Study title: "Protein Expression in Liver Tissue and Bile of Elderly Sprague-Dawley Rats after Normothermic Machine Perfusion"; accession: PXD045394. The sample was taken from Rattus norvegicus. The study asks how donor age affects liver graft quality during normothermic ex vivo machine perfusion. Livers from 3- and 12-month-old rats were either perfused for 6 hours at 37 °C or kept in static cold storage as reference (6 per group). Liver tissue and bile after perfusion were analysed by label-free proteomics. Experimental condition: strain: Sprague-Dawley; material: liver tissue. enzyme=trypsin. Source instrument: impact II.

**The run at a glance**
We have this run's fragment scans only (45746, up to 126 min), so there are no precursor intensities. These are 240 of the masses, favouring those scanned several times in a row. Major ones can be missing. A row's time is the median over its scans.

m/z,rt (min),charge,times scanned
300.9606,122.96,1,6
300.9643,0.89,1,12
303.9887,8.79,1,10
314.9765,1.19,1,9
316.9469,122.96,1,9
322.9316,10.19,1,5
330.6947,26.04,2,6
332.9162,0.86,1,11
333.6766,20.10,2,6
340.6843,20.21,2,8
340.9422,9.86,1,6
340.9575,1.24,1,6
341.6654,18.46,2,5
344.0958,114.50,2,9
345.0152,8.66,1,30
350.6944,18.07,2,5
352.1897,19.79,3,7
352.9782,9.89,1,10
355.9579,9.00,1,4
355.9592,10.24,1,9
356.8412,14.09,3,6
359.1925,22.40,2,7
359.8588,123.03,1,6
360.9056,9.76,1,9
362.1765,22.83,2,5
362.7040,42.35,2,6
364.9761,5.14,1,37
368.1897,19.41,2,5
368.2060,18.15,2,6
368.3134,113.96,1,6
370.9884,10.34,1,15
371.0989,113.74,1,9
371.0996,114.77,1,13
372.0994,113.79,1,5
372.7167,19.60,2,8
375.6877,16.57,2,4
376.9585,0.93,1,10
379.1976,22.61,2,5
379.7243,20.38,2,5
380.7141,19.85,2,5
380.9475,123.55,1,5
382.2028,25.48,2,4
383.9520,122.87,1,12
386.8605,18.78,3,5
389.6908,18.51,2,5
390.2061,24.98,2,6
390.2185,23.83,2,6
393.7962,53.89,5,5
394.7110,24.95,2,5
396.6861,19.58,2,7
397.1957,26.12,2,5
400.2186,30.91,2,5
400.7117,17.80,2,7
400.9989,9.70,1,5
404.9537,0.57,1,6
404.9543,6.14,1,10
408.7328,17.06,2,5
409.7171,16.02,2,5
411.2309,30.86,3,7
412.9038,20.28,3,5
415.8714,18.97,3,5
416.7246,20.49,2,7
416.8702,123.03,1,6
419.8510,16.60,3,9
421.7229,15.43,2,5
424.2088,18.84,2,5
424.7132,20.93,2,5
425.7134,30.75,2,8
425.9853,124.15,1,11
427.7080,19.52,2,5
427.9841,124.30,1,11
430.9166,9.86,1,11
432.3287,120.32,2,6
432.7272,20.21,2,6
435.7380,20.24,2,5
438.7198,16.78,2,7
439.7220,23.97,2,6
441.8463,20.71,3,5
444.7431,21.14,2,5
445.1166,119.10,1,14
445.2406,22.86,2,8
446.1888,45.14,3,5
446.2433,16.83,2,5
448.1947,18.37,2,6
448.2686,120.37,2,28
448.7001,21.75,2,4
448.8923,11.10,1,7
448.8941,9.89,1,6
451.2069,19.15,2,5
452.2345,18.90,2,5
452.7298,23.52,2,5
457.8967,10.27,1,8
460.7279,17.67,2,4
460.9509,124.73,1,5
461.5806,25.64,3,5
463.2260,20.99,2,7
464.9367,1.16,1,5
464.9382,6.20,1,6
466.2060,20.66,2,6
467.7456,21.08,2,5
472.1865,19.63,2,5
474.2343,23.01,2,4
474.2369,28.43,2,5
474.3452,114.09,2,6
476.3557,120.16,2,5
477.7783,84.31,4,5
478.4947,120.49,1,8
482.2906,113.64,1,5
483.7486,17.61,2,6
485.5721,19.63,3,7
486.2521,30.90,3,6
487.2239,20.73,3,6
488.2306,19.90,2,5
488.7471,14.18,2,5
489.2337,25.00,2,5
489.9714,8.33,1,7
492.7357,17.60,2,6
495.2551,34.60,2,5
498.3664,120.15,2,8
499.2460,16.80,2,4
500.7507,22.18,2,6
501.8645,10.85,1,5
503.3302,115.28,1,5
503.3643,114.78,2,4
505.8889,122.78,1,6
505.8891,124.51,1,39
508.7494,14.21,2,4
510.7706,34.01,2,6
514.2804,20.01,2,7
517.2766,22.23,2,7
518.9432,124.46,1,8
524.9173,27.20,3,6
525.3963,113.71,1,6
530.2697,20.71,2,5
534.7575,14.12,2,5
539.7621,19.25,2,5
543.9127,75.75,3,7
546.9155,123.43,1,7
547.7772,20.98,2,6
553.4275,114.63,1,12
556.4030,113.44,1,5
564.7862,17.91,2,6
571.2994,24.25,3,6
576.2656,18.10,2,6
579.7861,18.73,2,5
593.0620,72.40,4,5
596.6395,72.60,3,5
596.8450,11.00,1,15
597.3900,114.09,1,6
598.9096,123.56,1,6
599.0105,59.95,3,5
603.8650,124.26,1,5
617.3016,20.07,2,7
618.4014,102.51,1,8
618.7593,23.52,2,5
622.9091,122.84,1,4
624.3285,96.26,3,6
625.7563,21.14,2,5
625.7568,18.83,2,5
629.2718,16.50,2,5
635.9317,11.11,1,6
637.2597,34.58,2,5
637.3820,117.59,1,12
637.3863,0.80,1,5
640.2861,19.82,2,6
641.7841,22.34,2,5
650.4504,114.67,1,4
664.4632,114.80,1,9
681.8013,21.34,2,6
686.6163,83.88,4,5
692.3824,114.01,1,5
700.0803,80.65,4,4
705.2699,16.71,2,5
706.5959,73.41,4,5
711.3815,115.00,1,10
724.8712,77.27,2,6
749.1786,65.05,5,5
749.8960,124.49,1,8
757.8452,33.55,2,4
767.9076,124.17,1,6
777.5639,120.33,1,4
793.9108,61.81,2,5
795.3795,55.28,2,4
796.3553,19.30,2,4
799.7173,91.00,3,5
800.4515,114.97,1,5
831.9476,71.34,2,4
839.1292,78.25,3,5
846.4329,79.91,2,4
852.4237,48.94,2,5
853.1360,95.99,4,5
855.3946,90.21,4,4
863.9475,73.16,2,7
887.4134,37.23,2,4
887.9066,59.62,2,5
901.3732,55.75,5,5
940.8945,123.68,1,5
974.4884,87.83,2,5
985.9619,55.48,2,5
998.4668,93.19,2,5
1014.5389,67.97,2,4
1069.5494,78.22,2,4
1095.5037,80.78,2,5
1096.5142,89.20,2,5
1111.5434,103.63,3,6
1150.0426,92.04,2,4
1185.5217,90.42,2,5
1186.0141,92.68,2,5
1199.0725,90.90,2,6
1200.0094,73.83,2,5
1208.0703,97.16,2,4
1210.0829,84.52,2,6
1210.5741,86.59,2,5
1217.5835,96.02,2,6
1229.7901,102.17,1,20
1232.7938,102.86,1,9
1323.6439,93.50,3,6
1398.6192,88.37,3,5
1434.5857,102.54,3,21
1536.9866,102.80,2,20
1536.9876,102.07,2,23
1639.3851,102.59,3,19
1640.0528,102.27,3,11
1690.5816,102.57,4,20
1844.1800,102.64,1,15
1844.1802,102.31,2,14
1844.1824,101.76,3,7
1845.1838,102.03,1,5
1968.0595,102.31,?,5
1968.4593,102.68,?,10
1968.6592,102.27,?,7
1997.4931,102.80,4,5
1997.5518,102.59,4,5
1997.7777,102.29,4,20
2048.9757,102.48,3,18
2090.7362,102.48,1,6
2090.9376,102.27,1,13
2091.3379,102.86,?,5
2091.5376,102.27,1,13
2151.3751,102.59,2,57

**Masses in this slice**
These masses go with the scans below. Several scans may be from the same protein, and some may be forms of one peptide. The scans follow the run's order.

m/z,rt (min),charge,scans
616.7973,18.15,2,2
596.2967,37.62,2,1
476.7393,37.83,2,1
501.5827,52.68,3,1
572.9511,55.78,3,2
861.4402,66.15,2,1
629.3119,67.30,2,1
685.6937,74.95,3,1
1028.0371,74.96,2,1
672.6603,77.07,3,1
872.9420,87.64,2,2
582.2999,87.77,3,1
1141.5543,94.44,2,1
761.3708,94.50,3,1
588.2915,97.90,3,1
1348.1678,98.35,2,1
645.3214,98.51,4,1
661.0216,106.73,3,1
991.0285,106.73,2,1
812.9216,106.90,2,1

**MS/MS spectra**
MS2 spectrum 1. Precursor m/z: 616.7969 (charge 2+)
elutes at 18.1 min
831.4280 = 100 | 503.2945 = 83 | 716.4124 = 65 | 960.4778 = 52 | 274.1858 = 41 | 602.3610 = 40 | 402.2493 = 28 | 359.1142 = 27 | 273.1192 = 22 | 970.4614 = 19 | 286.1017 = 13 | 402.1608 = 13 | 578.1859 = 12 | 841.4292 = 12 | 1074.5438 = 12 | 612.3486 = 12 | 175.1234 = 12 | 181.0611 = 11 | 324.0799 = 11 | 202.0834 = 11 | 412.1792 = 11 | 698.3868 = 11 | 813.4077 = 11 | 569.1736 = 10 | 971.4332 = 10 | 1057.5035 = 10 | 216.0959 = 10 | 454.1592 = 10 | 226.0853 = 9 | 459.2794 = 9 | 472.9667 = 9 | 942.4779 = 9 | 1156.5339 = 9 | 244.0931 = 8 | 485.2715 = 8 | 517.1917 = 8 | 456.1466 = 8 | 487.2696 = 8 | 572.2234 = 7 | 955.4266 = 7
Best candidate: GTNADRDNLTR - toss-up
Protein: Caspase-6 (Casp6, Q6AZ23), if the peptide is right
Identified fragments: {"b3": 273.1192, "int. TNAD": 402.1608, "y4": 503.2945, "y8-H2O": 942.4779, "y8": 960.4778, "y9-NH3": 1057.5035, "y9": 1074.5438}

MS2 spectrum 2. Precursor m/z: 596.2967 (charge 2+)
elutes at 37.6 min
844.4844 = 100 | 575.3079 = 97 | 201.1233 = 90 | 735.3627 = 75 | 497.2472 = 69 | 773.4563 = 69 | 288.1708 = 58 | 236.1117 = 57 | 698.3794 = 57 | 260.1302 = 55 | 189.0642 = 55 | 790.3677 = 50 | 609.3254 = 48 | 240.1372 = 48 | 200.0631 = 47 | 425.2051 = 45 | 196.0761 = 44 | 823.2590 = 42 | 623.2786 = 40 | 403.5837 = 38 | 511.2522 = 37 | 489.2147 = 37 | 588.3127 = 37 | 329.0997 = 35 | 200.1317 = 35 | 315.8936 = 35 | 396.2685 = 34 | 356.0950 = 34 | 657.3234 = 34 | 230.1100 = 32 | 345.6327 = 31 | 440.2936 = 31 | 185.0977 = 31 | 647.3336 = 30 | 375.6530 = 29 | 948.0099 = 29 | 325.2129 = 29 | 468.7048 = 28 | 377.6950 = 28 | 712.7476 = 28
Best candidate: EVLDPAEQYK - toss-up
Protein: Caspase-6 (Casp6, Q6AZ23), if the peptide is right
Identified fragments: {"a2": 201.1233, "y6": 735.3627}

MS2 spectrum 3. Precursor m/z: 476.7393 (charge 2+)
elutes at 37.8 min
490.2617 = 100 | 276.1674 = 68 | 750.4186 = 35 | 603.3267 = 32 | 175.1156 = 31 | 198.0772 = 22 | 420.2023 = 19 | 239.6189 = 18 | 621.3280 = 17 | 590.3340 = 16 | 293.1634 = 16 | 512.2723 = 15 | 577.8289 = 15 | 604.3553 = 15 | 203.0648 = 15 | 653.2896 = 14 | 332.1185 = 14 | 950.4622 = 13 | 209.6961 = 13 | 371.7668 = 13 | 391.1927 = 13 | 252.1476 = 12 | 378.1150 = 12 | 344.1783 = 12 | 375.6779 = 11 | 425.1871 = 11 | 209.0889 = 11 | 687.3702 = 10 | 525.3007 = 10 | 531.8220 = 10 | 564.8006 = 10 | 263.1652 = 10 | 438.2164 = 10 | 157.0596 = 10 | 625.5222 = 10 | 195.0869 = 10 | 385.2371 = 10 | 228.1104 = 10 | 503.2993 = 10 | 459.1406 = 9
Best candidate: SDFIVDTR - near certain
Protein: Filamin B (Flnb, A0A0G2JXT8)
Identified fragments: {"y1": 175.1156, "b2": 203.0648, "y2": 276.1674, "b3-H2O": 332.1185, "y3": 391.1927, "y4": 490.2617, "y6": 750.4186}

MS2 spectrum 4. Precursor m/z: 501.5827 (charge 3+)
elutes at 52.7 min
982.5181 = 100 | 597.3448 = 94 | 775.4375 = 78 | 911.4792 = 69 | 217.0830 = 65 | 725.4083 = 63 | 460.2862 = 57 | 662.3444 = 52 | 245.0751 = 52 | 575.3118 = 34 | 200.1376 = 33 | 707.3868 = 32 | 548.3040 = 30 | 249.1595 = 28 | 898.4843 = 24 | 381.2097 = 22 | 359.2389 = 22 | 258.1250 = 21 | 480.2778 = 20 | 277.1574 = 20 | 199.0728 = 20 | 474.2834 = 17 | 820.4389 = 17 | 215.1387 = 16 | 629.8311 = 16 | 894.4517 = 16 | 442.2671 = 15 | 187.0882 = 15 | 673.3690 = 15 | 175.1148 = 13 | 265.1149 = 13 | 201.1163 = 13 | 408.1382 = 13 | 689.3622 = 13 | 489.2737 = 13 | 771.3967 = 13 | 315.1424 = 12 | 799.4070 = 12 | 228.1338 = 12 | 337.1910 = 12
Best candidate: DEYLAWQHTALR - near certain
Protein: glutathione transferase (Gstt3, A0A8I6GKZ0)
Identified fragments: {"a2": 217.0830, "b2": 245.0751, "int. AW": 258.1250, "int. WQ": 315.1424, "y3": 359.2389, "b3": 408.1382, "y4": 460.2862, "y9^2": 548.3040, "y5": 597.3448, "y10^2": 629.8311, "y6-H2O": 707.3868, "y6": 725.4083, "y7-NH3": 894.4517, "y7": 911.4792, "y8": 982.5181}

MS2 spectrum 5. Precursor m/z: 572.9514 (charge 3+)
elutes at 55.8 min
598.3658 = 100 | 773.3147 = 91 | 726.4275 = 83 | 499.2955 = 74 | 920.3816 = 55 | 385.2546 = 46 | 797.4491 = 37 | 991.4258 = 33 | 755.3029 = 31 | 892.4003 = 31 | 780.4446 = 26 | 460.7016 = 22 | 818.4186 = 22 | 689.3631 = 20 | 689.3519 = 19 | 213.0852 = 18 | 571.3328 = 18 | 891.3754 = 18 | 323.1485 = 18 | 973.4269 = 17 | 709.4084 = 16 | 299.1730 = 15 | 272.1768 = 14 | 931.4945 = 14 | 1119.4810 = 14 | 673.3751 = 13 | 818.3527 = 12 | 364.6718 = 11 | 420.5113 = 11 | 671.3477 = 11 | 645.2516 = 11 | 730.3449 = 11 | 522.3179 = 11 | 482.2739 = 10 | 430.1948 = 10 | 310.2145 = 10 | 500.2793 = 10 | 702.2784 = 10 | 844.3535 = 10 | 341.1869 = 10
Best candidate: GQHYTDAFAQVNPLR - near certain
Protein: glutathione transferase (Gstt3, A0A8I6GKZ0)
Identified fragments: {"int. AQV": 299.1730, "b3": 323.1485, "y3": 385.2546, "b8^2": 460.7016, "y4-NH3": 482.2739, "y4": 499.2955, "y5": 598.3658, "y12-NH3^2": 689.3519, "b6": 702.2784, "y6-NH3": 709.4084, "y6": 726.4275, "b7-H2O": 755.3029, "b7": 773.3147, "y7-NH3": 780.4446, "y7": 797.4491, "b8": 920.3816, "b9-H2O": 973.4269, "b9": 991.4258, "b10": 1119.4810}

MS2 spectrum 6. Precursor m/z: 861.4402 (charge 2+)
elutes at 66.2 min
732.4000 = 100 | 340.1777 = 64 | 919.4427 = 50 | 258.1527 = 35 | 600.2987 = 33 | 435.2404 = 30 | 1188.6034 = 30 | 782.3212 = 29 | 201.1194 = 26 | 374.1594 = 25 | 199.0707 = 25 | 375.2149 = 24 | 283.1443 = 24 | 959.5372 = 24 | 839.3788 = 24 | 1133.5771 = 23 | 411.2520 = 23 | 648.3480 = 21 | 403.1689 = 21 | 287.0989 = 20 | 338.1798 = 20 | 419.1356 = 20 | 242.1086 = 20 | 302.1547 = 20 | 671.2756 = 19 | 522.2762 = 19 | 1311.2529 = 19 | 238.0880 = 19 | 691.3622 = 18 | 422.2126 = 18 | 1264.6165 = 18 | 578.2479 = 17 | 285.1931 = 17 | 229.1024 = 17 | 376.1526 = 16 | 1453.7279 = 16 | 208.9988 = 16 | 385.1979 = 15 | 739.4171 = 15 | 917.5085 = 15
Best candidate: IGVTYGGDNIPLSPYR - likely
Protein: Filamin B (Flnb, A0A0G2JXT8), if the peptide is right
Identified fragments: {"int. GDN": 287.0989, "y2": 338.1798, "y3": 435.2404, "y4": 522.2762, "b7": 648.3480, "y6": 732.4000, "y8": 959.5372, "y11": 1188.6034}

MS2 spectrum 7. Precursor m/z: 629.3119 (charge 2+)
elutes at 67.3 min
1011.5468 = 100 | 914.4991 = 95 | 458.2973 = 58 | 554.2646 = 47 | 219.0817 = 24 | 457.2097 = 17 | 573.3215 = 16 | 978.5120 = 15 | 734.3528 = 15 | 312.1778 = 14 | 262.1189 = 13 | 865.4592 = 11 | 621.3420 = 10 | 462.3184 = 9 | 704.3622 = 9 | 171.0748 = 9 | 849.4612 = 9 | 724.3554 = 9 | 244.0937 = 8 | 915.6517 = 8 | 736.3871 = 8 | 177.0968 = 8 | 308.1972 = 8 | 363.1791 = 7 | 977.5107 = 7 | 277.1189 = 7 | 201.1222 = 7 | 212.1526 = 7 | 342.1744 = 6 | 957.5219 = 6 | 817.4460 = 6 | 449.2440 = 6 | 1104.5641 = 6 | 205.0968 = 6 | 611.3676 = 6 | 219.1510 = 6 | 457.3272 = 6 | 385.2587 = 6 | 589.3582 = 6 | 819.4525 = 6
Best candidate: DMPPLMDPTLK - near certain
Protein: glutathione transferase (Gstt3, A0A8I6GKZ0)
Identified fragments: {"a2": 219.0817, "int. PPL": 308.1972, "y8-NH3^2": 449.2440, "int. PLMD": 457.2097, "y4": 458.2973, "b5": 554.2646, "y5": 573.3215, "y6": 704.3622, "y7": 817.4460, "y8": 914.4991, "y9": 1011.5468}

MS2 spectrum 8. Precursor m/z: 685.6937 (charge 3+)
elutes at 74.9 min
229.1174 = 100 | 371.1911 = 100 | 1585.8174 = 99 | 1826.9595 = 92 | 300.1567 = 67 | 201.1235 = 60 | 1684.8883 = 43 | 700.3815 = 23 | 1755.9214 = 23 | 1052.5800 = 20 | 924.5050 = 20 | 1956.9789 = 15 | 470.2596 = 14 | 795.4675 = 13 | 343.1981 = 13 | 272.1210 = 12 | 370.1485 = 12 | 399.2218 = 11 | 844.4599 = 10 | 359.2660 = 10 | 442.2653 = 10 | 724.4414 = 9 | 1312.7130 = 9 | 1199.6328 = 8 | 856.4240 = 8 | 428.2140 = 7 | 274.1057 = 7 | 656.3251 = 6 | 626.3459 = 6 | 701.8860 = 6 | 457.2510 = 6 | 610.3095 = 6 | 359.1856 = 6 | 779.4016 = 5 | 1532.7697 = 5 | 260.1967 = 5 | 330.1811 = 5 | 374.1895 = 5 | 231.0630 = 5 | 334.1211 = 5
Best candidate: VEAAVGESLFQEAHEVVLK - near certain
Protein: glutathione transferase (Gstt3, A0A8I6GKZ0)
Identified fragments: {"a2": 201.1235, "b2": 229.1174, "y2": 260.1967, "int. EAA": 272.1210, "b3": 300.1567, "a4": 343.1981, "y3": 359.2660, "b4": 371.1911, "a5": 442.2653, "b5": 470.2596, "b7": 656.3251, "y12^2": 700.3815, "y6": 724.4414, "y7": 795.4675, "b9": 856.4240, "y8": 924.5050, "y9": 1052.5800, "y10": 1199.6328, "y11": 1312.7130, "y14": 1585.8174, "y15": 1684.8883, "y16": 1755.9214, "y17": 1826.9595}

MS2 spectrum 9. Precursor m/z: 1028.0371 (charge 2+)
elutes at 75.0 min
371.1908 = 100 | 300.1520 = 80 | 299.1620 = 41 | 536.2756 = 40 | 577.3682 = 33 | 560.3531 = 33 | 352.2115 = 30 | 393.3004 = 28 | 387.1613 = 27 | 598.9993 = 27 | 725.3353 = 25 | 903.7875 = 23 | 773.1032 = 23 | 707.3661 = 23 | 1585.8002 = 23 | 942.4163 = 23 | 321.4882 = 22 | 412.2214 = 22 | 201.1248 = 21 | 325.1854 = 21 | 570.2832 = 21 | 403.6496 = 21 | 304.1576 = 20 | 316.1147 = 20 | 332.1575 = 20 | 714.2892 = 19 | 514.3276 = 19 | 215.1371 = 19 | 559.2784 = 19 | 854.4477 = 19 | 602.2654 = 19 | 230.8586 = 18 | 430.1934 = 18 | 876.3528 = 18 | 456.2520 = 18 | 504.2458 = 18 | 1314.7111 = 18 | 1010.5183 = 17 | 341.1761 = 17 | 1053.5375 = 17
The same neutral mass as scan 8, at another charge and at about the same time. The peaks in common include that scan's b3, b4 and y14.
Best candidate: VEAAVGESLFQEAHEVVLK - toss-up
Protein: glutathione transferase (Gstt3, A0A8I6GKZ0), if the peptide is right
Identified fragments: {"a2": 201.1248, "b3": 300.1520, "b4": 371.1908, "b8-H2O": 725.3353, "y14": 1585.8002}

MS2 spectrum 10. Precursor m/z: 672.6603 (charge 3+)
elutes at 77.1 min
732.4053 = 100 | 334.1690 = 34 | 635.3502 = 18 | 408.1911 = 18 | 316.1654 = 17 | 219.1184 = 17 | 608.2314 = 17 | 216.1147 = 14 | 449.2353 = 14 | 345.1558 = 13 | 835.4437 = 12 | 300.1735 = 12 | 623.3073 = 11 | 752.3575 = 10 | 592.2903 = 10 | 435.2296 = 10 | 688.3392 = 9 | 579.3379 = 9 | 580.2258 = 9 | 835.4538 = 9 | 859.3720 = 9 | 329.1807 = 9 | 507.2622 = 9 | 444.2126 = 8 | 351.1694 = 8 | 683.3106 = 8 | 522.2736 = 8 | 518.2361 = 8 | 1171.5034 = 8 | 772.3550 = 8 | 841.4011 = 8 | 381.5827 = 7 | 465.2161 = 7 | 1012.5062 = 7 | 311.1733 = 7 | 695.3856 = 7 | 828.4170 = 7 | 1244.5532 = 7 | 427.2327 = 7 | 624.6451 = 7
Best candidate: YMIGVTYGGDNIPLSPYR - very likely
Protein: Filamin B (Flnb, A0A0G2JXT8)
Identified fragments: {"b3": 408.1911, "y3": 435.2296, "b4": 465.2161, "y4": 522.2736, "y5": 635.3502, "y6": 732.4053, "b11": 1171.5034}

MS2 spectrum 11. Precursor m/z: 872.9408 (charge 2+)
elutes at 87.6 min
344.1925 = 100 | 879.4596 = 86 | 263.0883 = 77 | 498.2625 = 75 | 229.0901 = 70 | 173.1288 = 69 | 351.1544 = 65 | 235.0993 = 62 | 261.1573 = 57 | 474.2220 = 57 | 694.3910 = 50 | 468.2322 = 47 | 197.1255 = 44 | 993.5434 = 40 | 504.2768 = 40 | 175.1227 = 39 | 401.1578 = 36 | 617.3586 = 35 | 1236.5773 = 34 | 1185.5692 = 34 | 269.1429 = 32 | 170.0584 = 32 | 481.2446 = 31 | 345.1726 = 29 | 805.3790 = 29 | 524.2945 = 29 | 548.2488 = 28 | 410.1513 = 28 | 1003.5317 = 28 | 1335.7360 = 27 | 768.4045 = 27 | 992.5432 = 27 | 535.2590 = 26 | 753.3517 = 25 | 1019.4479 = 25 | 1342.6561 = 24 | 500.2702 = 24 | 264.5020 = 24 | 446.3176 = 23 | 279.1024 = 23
Best candidate: MMFPVFLGQPVPPER - very likely
Protein: glutathione transferase (Gstt3, A0A8I6GKZ0)
Identified fragments: {"b2": 263.0883, "int. FPV": 344.1925, "b3": 410.1513, "y4-NH3": 481.2446, "y4": 498.2625, "y6": 694.3910, "b6": 753.3517, "y8": 879.4596, "y9": 992.5432, "y12": 1335.7360}

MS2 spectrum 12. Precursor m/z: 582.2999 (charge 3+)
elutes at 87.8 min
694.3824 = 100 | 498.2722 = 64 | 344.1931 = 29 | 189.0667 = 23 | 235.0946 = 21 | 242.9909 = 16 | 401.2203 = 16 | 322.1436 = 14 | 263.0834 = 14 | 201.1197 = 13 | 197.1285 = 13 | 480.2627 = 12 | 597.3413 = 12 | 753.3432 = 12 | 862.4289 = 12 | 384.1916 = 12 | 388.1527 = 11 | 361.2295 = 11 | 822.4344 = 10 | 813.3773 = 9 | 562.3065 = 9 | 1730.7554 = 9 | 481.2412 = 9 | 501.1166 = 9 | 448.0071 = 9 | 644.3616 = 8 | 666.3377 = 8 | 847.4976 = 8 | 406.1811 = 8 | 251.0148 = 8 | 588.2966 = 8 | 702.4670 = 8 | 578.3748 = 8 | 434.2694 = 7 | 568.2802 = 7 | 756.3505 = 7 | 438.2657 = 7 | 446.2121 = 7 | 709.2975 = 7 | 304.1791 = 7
Same neutral mass as scan 11, at another charge and at about the same time. Shared peaks include that scan's b2, b6, y4 and y6.
Best candidate: MMFPVFLGQPVPPER - near certain
Protein: glutathione transferase (Gstt3, A0A8I6GKZ0)
Identified fragments: {"int. PV": 197.1285, "a2": 235.0946, "b2": 263.0834, "int. FPV": 344.1931, "y3-NH3": 384.1916, "y3": 401.2203, "y4-H2O": 480.2627, "y4-NH3": 481.2412, "y4": 498.2722, "y5": 597.3413, "y6": 694.3824, "b6": 753.3432, "y7": 822.4344, "y8-NH3": 862.4289}

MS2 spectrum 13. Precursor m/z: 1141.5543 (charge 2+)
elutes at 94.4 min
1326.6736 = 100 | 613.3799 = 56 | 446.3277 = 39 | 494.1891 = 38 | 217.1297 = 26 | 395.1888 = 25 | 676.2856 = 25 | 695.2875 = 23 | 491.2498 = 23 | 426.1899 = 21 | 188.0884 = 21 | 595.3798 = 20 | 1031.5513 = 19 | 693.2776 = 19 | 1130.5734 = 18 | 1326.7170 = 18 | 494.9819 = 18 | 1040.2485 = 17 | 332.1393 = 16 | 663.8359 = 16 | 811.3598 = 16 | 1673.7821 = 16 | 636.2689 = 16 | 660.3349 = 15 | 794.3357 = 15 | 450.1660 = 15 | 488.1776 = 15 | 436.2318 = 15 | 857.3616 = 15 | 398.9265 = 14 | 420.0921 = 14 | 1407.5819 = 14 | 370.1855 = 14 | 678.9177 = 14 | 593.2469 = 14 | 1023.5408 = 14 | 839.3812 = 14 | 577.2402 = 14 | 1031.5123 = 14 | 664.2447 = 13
Best candidate: DGSYAVTYVPLTAGMYTLTMK - toss-up
Protein: Filamin B (Flnb, A0A0G2JXT8), if the peptide is right
Identified fragments: {"b5": 494.1891, "b6": 593.2469, "y12^2": 663.8359, "b7-H2O": 676.2856, "b8": 857.3616, "y12": 1326.6736}

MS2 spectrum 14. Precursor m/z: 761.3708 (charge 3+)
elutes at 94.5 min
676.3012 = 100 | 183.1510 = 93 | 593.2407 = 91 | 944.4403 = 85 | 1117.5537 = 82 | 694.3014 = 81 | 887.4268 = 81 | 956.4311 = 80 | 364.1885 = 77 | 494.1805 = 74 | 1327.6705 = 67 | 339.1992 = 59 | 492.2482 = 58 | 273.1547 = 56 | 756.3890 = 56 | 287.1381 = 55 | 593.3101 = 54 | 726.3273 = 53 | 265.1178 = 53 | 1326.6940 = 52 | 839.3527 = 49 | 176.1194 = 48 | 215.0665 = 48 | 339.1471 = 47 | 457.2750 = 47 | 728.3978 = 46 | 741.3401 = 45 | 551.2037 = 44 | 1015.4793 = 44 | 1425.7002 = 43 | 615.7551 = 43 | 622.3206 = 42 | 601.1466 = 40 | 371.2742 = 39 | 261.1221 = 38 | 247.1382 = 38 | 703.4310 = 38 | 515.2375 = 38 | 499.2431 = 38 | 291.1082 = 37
Best candidate: DGSYAVTYVPLTAGMYTLTMK - very likely
Protein: Filamin B (Flnb, A0A0G2JXT8)
Identified fragments: {"y2-NH3": 261.1221, "b5": 494.1805, "y9-H2O^2": 499.2431, "b6": 593.2407, "b7-H2O": 676.3012, "b7": 694.3014, "y6": 756.3890, "b8-H2O": 839.3527, "y7": 887.4268, "y8": 944.4403, "b9": 956.4311, "y9": 1015.4793, "y12": 1326.6940}

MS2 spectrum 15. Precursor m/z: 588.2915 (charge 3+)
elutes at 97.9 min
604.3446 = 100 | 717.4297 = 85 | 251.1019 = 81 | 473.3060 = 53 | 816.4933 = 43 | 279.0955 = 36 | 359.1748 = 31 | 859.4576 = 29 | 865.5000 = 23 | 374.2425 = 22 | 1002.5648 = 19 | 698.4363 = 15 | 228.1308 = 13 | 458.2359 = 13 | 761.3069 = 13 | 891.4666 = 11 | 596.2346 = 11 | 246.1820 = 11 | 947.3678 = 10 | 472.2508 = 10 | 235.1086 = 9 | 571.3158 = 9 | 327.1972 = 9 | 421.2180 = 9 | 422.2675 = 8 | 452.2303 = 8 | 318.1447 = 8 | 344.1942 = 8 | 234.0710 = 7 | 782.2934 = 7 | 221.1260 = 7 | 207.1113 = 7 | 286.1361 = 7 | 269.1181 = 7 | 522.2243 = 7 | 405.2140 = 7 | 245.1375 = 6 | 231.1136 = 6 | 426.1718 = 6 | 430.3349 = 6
Best candidate: DYFSTFGEVLMVQVK - near certain
Protein: TAR DNA-binding protein 43 (Tardbp, A0A8I6GLU8)
Identified fragments: {"int. FS-CO": 207.1113, "int. MV": 231.1136, "int. FS": 235.1086, "y2": 246.1820, "a2": 251.1019, "b2": 279.0955, "int. GEV": 286.1361, "int. MVQ": 359.1748, "y3": 374.2425, "b3": 426.1718, "y4": 473.3060, "b5-H2O": 596.2346, "y5": 604.3446, "y6": 717.4297, "b6": 761.3069, "y7": 816.4933, "b8": 947.3678, "y9": 1002.5648}

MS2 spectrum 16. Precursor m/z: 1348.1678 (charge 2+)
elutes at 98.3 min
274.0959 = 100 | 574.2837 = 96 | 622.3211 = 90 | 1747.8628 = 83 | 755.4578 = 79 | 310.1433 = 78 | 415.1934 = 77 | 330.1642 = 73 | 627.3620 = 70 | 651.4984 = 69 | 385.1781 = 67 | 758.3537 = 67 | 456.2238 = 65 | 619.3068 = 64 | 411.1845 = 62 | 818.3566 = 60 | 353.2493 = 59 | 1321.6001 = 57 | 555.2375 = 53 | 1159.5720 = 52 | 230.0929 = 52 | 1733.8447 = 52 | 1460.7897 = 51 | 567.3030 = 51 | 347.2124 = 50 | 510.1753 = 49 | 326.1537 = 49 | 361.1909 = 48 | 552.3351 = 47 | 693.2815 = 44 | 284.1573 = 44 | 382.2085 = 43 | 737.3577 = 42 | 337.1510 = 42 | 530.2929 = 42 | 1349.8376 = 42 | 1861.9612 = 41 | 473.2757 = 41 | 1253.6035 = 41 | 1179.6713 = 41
Best candidate: SADFVVESIGSEVGTLGFAIEGPSQAK - toss-up
Protein: Filamin B (Flnb, A0A0G2JXT8), if the peptide is right
Identified fragments: {"y5": 530.2929, "b6": 619.3068, "y18": 1747.8628}

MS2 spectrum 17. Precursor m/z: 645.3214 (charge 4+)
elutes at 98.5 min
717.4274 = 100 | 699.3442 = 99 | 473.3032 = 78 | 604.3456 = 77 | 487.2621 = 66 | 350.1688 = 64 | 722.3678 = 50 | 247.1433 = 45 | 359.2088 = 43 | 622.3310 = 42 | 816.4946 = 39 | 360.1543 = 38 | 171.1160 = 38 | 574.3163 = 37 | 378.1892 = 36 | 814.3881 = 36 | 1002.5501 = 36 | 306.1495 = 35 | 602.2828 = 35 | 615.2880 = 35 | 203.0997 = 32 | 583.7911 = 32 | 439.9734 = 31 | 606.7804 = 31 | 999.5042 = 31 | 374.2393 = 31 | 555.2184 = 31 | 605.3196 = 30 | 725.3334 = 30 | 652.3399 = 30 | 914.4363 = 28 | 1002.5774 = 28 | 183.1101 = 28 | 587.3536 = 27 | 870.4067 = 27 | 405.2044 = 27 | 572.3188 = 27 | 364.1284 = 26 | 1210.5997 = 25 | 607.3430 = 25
Compared with scan 15, the neutral mass is about 815.40 Da heavier. Shared peaks include scan 15's y3, y4, y5, y6, y7 and y9.
Best candidate: TTEQDLKDYFSTFGEVLMVQVK - very likely
Protein: TAR DNA-binding protein 43 (Tardbp, A0A8I6GLU8)
Identified fragments: {"b2": 203.0997, "y3": 374.2393, "y4": 473.3032, "y5": 604.3456, "y6": 717.4274, "y7": 816.4946, "y9": 1002.5774}

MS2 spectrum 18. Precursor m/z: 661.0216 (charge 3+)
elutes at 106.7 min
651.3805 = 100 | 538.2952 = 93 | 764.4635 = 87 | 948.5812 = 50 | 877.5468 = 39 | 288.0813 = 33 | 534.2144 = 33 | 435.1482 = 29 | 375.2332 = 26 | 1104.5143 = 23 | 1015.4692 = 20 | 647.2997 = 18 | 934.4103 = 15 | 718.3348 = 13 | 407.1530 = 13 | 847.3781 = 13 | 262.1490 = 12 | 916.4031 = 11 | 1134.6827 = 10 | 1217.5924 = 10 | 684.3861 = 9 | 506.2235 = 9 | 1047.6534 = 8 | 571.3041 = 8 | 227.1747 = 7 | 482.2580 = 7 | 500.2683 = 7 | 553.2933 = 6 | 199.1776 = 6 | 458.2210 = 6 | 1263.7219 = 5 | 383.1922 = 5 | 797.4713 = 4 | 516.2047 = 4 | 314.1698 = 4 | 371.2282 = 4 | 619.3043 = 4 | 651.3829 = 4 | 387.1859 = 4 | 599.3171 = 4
Best candidate: DGDFVLAESVAILLYLSR - near certain
Protein: glutathione transferase (Gstt3, A0A8I6GKZ0)
Identified fragments: {"int. IL-CO": 199.1776, "int. IL": 227.1747, "y2": 262.1490, "b3": 288.0813, "int. LAE": 314.1698, "int. SVAI": 371.2282, "y3": 375.2332, "int. AESV": 387.1859, "a4": 407.1530, "b4": 435.1482, "a5": 506.2235, "b5-H2O": 516.2047, "b5": 534.2144, "y4": 538.2952, "a6": 619.3043, "b6": 647.2997, "y5": 651.3829, "b7": 718.3348, "y6": 764.4635, "b8": 847.3781, "y7": 877.5468, "b9-H2O": 916.4031, "b9": 934.4103, "y8": 948.5812, "b10-H2O": 1015.4692, "y9": 1047.6534, "b11": 1104.5143, "y10": 1134.6827, "b12": 1217.5924, "y11": 1263.7219}

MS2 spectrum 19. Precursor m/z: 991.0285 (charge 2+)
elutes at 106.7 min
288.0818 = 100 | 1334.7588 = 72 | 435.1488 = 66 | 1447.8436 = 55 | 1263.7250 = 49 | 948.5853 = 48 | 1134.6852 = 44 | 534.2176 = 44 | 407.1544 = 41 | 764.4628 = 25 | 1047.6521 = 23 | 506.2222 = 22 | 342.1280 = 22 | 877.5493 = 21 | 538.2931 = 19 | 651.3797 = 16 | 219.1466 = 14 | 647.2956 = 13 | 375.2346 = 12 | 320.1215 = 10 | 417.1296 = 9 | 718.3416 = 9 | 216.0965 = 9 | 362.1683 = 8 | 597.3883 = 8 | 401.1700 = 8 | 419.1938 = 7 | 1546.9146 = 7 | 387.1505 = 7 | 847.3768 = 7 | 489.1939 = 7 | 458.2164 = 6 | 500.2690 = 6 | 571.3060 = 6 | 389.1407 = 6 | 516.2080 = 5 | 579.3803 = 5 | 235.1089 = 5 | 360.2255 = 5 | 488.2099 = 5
The same neutral mass as scan 18, at another charge and at about the same time. Shared peaks include that scan's y4, y5, y6, y7, y8, y9, y10 and y11.
Best candidate: DGDFVLAESVAILLYLSR - near certain
Protein: glutathione transferase (Gstt3, A0A8I6GKZ0)
Identified fragments: {"b3": 288.0818, "int. GDF": 320.1215, "int. FVL": 360.2255, "int. DFV": 362.1683, "y3": 375.2346, "a4": 407.1544, "int. GDFV": 419.1938, "b4": 435.1488, "a5": 506.2222, "b5-H2O": 516.2080, "b5": 534.2176, "y4": 538.2931, "b6": 647.2956, "y5": 651.3797, "b7": 718.3416, "y6": 764.4628, "b8": 847.3768, "y7": 877.5493, "y8": 948.5853, "y9": 1047.6521, "y10": 1134.6852, "y11": 1263.7250, "y12": 1334.7588, "y13": 1447.8436, "y14": 1546.9146}

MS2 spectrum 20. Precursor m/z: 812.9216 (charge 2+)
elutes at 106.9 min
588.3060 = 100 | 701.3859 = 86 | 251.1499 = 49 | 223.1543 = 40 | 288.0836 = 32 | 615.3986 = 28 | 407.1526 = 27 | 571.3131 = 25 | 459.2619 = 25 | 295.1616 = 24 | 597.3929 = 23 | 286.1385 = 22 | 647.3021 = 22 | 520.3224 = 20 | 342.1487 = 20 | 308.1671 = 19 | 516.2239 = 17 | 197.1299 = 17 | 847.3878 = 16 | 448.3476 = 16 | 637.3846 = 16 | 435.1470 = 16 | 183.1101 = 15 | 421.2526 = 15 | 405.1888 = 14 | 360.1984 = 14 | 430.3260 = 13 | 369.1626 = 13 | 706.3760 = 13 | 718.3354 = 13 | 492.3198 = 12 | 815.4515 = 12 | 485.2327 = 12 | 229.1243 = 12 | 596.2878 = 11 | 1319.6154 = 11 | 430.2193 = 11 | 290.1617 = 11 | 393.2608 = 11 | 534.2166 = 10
Relative to scan 19, this peptide measures about 356.21 Da lighter. Recurring here: that scan's b3, b4, b5, b6, b7 and b8. Moved by the same mass: scan 19's y5 to 295.1616 (y2 here).
Best candidate: DGDFVLAESVAILLY - near certain
Protein: glutathione transferase (Gstt3, A0A8I6GKZ0)
Identified fragments: {"b3": 288.0836, "y2": 295.1616, "a4": 407.1526, "b4": 435.1470, "b5": 534.2166, "b6": 647.3021, "b7": 718.3354, "b8": 847.3878}

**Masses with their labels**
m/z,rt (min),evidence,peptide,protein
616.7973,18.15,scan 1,GTNADRDNLTR (only a guess),"Casp6, if the peptide is right"
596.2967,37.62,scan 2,EVLDPAEQYK (uncertain),"Casp6, if the peptide is right"
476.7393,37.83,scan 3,SDFIVDTR,Flnb
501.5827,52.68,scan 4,DEYLAWQHTALR,Gstt3
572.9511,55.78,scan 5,GQHYTDAFAQVNPLR,Gstt3
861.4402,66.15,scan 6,IGVTYGGDNIPLSPYR (uncertain),"Flnb, if the peptide is right"
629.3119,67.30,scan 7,DMPPLMDPTLK,Gstt3
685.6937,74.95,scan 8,VEAAVGESLFQEAHEVVLK,Gstt3
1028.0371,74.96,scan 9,VEAAVGESLFQEAHEVVLK (uncertain),"Gstt3, if the peptide is right"
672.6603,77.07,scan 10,YMIGVTYGGDNIPLSPYR,Flnb
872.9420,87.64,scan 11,MMFPVFLGQPVPPER,Gstt3
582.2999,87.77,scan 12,MMFPVFLGQPVPPER,Gstt3
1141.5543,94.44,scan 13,DGSYAVTYVPLTAGMYTLTMK (uncertain),"Flnb, if the peptide is right"
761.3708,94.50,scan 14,DGSYAVTYVPLTAGMYTLTMK,Flnb
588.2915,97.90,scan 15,DYFSTFGEVLMVQVK,Tardbp
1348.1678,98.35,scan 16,SADFVVESIGSEVGTLGFAIEGPSQAK (uncertain),"Flnb, if the peptide is right"
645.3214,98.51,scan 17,TTEQDLKDYFSTFGEVLMVQVK,Tardbp
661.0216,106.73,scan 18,DGDFVLAESVAILLYLSR,Gstt3
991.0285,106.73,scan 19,DGDFVLAESVAILLYLSR,Gstt3
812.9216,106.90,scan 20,DGDFVLAESVAILLY,Gstt3

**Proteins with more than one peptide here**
- Scans 3, 10 and 14: 3 peptides of Filamin B (Flnb, A0A0G2JXT8). These scans cover residues 1187-1207, 1588-1605 and 2021-2028 of its 2602 residues. Scans 6, 13 and 16 may belong here too.
- Scans 4, 5, 7, 8, 11, 12, 18, 19 and 20: 7 peptides of glutathione transferase (Gstt3, A0A8I6GKZ0). These scans cover residues 95-109, 116-133, 153-164, 175-189, 255-273 and 276-286 of its 298 residues. Scan 9 may belong here too.
- Scans 15 and 17: 2 peptides of TAR DNA-binding protein 43 (Tardbp, A0A8I6GLU8). These scans cover residues 115-136 of its 414 residues.